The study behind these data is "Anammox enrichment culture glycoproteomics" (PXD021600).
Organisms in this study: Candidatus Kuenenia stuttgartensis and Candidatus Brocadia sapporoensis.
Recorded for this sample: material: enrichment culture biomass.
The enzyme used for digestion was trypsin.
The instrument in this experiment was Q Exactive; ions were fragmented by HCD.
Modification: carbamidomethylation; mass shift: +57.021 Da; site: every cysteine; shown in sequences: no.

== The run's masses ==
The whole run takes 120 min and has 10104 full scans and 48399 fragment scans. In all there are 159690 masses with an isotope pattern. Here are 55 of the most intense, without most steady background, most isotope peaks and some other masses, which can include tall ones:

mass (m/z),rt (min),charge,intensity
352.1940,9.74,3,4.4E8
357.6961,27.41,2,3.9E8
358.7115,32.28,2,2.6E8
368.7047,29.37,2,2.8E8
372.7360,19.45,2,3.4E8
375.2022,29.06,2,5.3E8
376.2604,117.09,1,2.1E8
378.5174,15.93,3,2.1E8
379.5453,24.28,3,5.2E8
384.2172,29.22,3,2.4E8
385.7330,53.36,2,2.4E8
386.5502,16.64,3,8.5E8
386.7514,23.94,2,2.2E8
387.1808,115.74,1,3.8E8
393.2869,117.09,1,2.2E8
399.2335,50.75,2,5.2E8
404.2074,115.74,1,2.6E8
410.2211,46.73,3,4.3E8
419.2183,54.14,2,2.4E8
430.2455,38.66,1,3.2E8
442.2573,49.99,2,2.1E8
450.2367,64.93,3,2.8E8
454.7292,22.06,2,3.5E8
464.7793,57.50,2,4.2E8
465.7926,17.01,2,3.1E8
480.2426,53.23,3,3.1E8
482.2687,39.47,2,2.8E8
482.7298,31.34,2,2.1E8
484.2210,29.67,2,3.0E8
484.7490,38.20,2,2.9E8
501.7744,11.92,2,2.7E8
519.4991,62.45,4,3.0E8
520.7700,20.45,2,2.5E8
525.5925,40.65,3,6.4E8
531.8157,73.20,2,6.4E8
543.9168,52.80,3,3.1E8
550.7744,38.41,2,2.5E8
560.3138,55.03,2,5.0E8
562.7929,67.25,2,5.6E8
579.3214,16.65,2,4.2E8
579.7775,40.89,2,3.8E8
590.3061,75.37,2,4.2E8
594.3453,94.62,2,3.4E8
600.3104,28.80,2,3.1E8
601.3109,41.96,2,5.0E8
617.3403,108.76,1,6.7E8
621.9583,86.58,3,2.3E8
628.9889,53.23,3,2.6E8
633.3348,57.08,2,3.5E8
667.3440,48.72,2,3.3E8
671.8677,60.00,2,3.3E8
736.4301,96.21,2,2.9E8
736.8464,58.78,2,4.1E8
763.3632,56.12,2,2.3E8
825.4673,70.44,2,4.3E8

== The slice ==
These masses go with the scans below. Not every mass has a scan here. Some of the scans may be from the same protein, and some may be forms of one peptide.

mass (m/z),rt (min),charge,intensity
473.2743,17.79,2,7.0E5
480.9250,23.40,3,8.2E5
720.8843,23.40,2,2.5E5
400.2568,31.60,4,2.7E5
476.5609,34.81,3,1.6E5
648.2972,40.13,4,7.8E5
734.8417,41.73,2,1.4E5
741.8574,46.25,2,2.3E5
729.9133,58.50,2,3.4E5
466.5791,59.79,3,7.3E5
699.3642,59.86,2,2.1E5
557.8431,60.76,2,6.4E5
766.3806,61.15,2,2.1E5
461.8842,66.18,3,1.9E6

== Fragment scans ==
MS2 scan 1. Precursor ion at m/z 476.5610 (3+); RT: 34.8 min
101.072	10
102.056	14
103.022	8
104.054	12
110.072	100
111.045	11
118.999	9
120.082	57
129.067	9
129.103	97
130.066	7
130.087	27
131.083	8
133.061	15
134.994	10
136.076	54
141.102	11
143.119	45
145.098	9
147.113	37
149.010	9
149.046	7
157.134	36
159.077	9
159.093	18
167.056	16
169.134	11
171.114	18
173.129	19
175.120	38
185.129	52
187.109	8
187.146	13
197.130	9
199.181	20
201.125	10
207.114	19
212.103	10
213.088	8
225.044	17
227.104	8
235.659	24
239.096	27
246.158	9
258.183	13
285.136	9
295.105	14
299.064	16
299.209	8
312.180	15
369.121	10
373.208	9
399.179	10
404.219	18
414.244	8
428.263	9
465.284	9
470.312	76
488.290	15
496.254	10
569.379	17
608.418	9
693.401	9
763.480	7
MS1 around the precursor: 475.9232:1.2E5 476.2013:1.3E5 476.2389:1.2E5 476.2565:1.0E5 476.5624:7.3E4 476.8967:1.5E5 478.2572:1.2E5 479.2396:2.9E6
Ion assignments: no ion series assigned
Match: no reliable match

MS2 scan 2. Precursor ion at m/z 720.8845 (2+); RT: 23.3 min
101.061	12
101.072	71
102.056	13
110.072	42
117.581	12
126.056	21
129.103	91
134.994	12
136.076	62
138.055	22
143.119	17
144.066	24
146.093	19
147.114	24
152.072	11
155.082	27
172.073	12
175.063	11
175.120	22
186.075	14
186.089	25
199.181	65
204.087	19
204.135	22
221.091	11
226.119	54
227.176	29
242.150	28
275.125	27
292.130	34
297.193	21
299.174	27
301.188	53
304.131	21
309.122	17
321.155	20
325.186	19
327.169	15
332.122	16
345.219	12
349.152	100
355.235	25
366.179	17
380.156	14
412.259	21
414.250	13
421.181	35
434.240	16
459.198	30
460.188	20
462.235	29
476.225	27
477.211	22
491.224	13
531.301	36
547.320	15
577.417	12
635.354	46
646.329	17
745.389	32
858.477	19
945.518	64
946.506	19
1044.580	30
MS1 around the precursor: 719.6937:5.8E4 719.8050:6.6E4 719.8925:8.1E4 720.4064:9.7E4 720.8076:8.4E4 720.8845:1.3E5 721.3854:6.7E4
Ion assignments:
175.120: y1 +R
531.301: y4 +KNN
646.329: y5 +D
745.389: y6 +V
858.477: y7 +I
945.518: y8 +S
1044.580: y9 +V
635.354: y12++ +PGA
172.073: b2 +GN
309.122: b4-NH3
380.156: b5-NH3
Match: GNPGAVSIVDKNNR (near certain)
Protein: D-arabinose 5-phosphate isomerase (KsCSTR_19350, Q1Q2H0, Kuenenia stuttgartiensis)

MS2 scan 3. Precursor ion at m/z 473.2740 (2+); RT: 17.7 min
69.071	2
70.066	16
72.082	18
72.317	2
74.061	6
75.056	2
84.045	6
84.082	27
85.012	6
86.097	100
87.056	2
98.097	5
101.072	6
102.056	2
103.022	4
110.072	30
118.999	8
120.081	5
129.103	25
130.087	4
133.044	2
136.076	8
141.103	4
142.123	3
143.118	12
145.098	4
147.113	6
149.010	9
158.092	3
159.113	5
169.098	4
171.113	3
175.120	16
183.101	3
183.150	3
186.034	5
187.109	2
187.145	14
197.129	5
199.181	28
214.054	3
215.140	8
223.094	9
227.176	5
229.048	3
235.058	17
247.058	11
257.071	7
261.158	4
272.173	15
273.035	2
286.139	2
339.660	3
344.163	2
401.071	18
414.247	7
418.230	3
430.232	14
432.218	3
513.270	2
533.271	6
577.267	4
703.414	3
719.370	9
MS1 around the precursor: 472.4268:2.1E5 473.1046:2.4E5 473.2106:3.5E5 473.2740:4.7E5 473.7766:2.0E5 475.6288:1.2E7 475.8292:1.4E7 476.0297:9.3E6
Ion assignments:
147.113: y1 +K
261.158: y2 +N
432.218: y4 +GN
533.271: y5 +T
719.370: y7 +SV
227.176: b2 +II
129.103: y1-H2O
130.087: y1-NH3
199.181: a2
72.082: immonium V
74.061: immonium T
84.082: immonium K-NH3
86.097: immonium L/I
87.056: immonium N
Match: IISVTGNNK (near certain)
Protein: D-arabinose 5-phosphate isomerase (KsCSTR_19350, Q1Q2H0, Kuenenia stuttgartiensis)

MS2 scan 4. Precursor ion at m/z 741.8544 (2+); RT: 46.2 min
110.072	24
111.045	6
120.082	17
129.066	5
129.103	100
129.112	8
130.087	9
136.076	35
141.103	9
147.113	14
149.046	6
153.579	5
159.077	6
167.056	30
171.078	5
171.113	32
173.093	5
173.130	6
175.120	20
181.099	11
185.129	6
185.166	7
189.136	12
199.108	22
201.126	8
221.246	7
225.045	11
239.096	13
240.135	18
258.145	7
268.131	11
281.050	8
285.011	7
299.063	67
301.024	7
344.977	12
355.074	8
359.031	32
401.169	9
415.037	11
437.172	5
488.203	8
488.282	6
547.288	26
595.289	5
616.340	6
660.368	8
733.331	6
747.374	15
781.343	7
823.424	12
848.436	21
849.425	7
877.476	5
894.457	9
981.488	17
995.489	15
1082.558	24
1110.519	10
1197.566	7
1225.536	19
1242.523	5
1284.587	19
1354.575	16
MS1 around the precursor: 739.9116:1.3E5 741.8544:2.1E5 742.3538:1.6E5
Ion assignments:
175.120: y1 +R
488.282: y4 +AVE[Methyl]
616.340: y5 +Q
747.374: y6 +M
848.436: y7 +T
995.489: y8 +F
1110.519: y9 +D
1225.536: y10 +D
1354.575: y11 +E
258.145: b2 +KE
488.203: b4 +DD
240.135: b2-H2O
733.331: parent-NH3++
120.082: immonium F
129.112: immonium R
Match: KEDDFTMQAVE[Methyl]R (likely); else KEDDFTMQAVER[Methyl] (long shot)
Localization is not certain.
Protein: DUF4340 domain-containing protein (KsCSTR_20450, Q1Q2S8, Kuenenia stuttgartiensis)

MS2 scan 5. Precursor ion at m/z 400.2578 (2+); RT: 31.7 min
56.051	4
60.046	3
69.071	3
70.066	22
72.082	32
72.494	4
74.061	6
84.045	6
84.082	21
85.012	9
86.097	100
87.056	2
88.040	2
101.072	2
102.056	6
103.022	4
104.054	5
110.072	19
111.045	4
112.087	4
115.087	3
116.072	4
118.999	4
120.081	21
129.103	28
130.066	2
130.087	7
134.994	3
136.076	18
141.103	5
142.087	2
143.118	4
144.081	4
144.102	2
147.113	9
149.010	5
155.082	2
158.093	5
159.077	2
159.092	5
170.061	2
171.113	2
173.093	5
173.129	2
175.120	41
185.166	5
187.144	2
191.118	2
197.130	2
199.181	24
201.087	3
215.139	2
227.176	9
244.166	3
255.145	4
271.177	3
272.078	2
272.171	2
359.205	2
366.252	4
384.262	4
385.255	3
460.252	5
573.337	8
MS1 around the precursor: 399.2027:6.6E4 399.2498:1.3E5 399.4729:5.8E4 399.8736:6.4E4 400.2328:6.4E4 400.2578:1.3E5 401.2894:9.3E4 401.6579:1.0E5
Ion assignments:
175.120: y1 +R
272.171: y2 +P
359.205: y3 +S
460.252: y4 +T
573.337: y5 +I
227.176: b2 +LI
158.093: y1-NH3
255.145: y2-NH3
199.181: a2
187.144: internal IT-CO
197.130: internal IT-H2O
215.139: internal IT
60.046: immonium S
70.066: immonium P
74.061: immonium T
86.097: immonium L/I
112.087: immonium R-NH3
Match: LIITSPR (likely)
Protein: Peptidase MA-like domain-containing protein (kustd1448, Q1PYN4, Kuenenia stuttgartiensis), if the peptide is right

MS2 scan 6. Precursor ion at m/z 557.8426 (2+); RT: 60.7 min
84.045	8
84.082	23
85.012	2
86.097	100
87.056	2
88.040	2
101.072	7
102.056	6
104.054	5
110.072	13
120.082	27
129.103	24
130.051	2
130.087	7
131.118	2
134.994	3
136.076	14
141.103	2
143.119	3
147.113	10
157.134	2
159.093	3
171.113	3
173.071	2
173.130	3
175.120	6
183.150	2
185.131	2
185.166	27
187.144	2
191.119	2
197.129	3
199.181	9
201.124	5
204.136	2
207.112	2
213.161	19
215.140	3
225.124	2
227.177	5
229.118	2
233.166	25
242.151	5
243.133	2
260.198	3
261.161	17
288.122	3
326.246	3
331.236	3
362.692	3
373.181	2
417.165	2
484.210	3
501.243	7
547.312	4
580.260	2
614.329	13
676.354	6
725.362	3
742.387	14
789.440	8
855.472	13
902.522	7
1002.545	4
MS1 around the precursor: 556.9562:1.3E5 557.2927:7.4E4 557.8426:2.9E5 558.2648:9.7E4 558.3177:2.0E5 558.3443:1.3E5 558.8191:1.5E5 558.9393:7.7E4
Ion assignments:
147.113: y1 +K
260.198: y2 +I
331.236: y3 +A
547.312: y5 +SE
676.354: y6 +E
789.440: y7 +L
902.522: y8 +L
213.161: b2 +VL
326.246: b3 +L
129.103: y1-H2O
130.087: y1-NH3
185.166: a2
157.134: internal AI-CO
185.131: internal AI
199.181: internal LL-CO
215.140: internal LE-CO
225.124: internal LE-H2O
227.177: internal LL
243.133: internal LE
288.122: internal SEA
417.165: internal ESEA
84.045: immonium E-H2O
84.082: immonium K-NH3
86.097: immonium L/I
102.056: immonium E
Match: VLLLESEAIK (near certain)
Protein: D-arabinose 5-phosphate isomerase (KsCSTR_19350, Q1Q2H0, Kuenenia stuttgartiensis)

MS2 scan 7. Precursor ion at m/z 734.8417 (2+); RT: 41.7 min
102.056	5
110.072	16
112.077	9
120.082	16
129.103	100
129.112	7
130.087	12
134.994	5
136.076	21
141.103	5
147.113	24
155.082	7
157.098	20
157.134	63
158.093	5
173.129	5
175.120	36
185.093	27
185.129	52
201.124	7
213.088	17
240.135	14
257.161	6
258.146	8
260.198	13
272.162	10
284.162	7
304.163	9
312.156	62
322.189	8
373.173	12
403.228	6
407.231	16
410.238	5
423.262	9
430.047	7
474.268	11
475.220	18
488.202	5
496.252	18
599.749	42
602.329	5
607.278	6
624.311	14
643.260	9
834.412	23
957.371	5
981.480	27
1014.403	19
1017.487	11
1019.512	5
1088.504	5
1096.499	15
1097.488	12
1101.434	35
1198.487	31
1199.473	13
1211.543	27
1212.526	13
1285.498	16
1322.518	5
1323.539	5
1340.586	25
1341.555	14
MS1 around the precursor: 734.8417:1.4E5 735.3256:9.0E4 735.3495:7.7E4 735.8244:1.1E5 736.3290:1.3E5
Ion assignments:
175.120: y1 +R
304.163: y2 +E
403.228: y3 +V
474.268: y4 +A
602.329: y5 +Q
834.412: y7 +TM
981.480: y8 +F
1211.543: y10 +DD
1340.586: y11 +E
258.146: b2 +KE
373.173: b3 +D
488.202: b4 +D
158.093: y1-NH3
240.135: b2-H2O
102.056: immonium E
120.082: immonium F
Match: KEDDFTMQAVER (near certain)
Protein: DUF4340 domain-containing protein (KsCSTR_20450, Q1Q2S8, Kuenenia stuttgartiensis)

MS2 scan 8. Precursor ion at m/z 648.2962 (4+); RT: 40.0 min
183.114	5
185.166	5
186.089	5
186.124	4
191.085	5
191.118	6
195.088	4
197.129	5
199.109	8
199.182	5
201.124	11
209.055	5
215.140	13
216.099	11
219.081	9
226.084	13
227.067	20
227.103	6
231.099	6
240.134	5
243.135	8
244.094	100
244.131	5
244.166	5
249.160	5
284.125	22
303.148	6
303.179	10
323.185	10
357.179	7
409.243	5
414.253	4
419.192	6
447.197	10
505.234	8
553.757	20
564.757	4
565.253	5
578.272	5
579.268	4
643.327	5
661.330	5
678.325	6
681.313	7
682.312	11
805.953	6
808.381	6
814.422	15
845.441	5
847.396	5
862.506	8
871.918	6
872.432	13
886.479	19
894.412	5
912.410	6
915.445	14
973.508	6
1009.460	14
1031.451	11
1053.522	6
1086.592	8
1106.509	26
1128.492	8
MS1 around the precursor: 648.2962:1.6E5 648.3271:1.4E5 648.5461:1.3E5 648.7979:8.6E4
Ion assignments:
303.148: y2 +FH
447.197: y4 +GS
681.313: y6 +PH
912.410: y9 +GSS
1009.460: y10 +P
505.234: y10++
1106.509: y11 +P
553.757: y11++
894.412: y19++
244.094: b2 +DQ
357.179: b3 +I
1031.451: b11
579.268: b18+++
419.192: y8-H2O++
226.084: b2-H2O
227.067: b2-NH3
216.099: a2
186.124: internal GK
195.088: internal HG
284.125: internal PGE
323.185: internal HGK
Match: DQIPGEYGGGGMHGKPPGSSPHGSFH (very likely)
Protein: DUF4340 domain-containing protein (KsCSTR_20450, Q1Q2S8, Kuenenia stuttgartiensis)

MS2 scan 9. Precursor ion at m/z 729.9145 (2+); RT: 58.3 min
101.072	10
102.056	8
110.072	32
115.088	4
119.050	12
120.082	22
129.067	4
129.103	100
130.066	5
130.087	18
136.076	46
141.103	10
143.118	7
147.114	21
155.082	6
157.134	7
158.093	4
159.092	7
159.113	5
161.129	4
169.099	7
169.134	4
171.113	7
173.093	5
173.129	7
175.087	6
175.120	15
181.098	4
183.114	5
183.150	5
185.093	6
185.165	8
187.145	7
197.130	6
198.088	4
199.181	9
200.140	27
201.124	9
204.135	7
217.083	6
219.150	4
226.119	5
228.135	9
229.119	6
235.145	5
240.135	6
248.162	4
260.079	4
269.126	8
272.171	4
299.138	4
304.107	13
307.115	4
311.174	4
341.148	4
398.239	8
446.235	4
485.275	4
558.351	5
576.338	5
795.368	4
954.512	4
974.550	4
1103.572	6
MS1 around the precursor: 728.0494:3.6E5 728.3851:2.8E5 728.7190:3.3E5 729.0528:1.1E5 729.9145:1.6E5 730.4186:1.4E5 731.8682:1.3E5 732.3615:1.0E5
Ion assignments:
147.114: y1 +K
248.162: y2 +T
576.338: y5 +LNT
974.550: y9
228.135: b2 +NL
485.275: b4 +KE
129.103: y1-H2O
130.087: y1-NH3
200.140: a2
102.056: immonium E
Match: NLKEAIDVLNTTK (very likely)
Protein: DUF4340 domain-containing protein (KsCSTR_20450, Q1Q2S8, Kuenenia stuttgartiensis)

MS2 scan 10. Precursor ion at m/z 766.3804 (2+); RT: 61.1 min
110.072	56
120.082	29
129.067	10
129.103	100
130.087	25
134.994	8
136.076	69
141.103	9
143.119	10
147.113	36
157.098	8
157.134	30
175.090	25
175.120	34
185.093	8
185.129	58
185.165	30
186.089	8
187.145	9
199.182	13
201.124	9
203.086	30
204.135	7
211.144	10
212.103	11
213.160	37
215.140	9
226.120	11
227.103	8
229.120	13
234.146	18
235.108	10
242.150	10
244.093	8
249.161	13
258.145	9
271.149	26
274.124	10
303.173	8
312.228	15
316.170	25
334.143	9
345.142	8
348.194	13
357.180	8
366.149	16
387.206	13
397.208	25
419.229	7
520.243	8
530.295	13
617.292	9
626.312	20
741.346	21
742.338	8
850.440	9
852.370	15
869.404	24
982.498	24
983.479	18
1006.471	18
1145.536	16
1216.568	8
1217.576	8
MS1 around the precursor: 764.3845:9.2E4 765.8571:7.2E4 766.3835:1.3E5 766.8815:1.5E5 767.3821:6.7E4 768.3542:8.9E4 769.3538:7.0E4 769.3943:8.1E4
Ion assignments:
147.113: y1 +K
234.146: y2 +S
397.208: y3 +Y
626.312: y5 +TQ
741.346: y6 +D
869.404: y7 +Q
982.498: y8 +I
1145.536: y9 +Y
185.129: b2 +LA
316.170: b3 +M
387.206: b4 +A
129.103: y1-H2O
130.087: y1-NH3
852.370: y7-NH3
157.134: a2
274.124: internal AMA
345.142: internal QDT
348.194: internal AYI
357.180: internal IQD
366.149: internal MAY
520.243: internal YIQD
136.076: immonium Y
Match: LAMAYIQDTQYSK (near certain)
Protein: Peptidase MA-like domain-containing protein (kustd1448, Q1PYN4, Kuenenia stuttgartiensis)

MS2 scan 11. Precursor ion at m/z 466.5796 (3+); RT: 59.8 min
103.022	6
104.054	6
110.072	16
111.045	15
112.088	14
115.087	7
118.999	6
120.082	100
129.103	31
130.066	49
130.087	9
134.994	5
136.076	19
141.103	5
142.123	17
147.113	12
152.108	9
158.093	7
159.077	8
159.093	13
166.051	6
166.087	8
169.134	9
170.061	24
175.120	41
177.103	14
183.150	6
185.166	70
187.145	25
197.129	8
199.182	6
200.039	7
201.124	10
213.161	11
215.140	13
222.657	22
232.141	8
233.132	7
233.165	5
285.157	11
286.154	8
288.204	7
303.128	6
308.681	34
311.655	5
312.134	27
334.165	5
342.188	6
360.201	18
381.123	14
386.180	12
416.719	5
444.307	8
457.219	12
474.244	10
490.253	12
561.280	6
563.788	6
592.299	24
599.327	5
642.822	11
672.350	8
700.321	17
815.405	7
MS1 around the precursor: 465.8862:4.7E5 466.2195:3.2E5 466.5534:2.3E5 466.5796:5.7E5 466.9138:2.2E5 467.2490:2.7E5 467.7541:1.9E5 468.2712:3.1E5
Ion assignments:
175.120: y1 +R
444.307: y3 +LR
222.657: y3++
308.681: y5++ +GD
416.719: y7++ +TD
490.253: y8++ +F
563.788: y9++ +F
592.299: y10++ +G
642.822: y11++ +T
215.140: b2 +LT
158.093: y1-NH3
599.327: y5-NH3
815.405: y7-NH3
197.129: b2-H2O
187.145: a2
112.088: immonium R-NH3
120.082: immonium F
Match: LTGFFTDGDLRR (near certain)
Protein: D-arabinose 5-phosphate isomerase (KsCSTR_19350, Q1Q2H0, Kuenenia stuttgartiensis)

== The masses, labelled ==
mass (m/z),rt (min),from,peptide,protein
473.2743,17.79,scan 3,IISVTGNNK,D-arabinose 5-phosphate isomerase (Q1Q2H0)
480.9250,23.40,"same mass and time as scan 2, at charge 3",GNPGAVSIVDKNNR,D-arabinose 5-phosphate isomerase (Q1Q2H0)
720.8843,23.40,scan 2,GNPGAVSIVDKNNR,D-arabinose 5-phosphate isomerase (Q1Q2H0)
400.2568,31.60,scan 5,LIITSPR (uncertain),"Peptidase MA-like domain-containing protein (Q1PYN4), if the peptide is right"
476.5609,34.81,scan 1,unlabelled,-
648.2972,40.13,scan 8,DQIPGEYGGGGMHGKPPGSSPHGSFH,DUF4340 domain-containing protein (Q1Q2S8)
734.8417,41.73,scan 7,KEDDFTMQAVER,DUF4340 domain-containing protein (Q1Q2S8)
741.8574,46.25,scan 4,KEDDFTMQAVE[Methyl]R (site uncertain),DUF4340 domain-containing protein (Q1Q2S8)
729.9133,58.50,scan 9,NLKEAIDVLNTTK,DUF4340 domain-containing protein (Q1Q2S8)
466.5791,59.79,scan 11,LTGFFTDGDLRR,D-arabinose 5-phosphate isomerase (Q1Q2H0)
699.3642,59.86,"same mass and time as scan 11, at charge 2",LTGFFTDGDLRR,D-arabinose 5-phosphate isomerase (Q1Q2H0)
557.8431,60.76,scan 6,VLLLESEAIK,D-arabinose 5-phosphate isomerase (Q1Q2H0)
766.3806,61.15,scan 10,LAMAYIQDTQYSK,Peptidase MA-like domain-containing protein (Q1PYN4)
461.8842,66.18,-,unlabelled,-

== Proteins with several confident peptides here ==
- Scans 2, 3, 6 and 11: 4 peptides of D-arabinose 5-phosphate isomerase (KsCSTR_19350, Q1Q2H0, Kuenenia stuttgartiensis). These scans cover residues 20-29, 126-134 and 236-261 of its 329 residues.
- Scans 4, 7, 8 and 9: 3 peptides of DUF4340 domain-containing protein (KsCSTR_20450, Q1Q2S8, Kuenenia stuttgartiensis). These scans cover residues 759-809 of its 809 residues.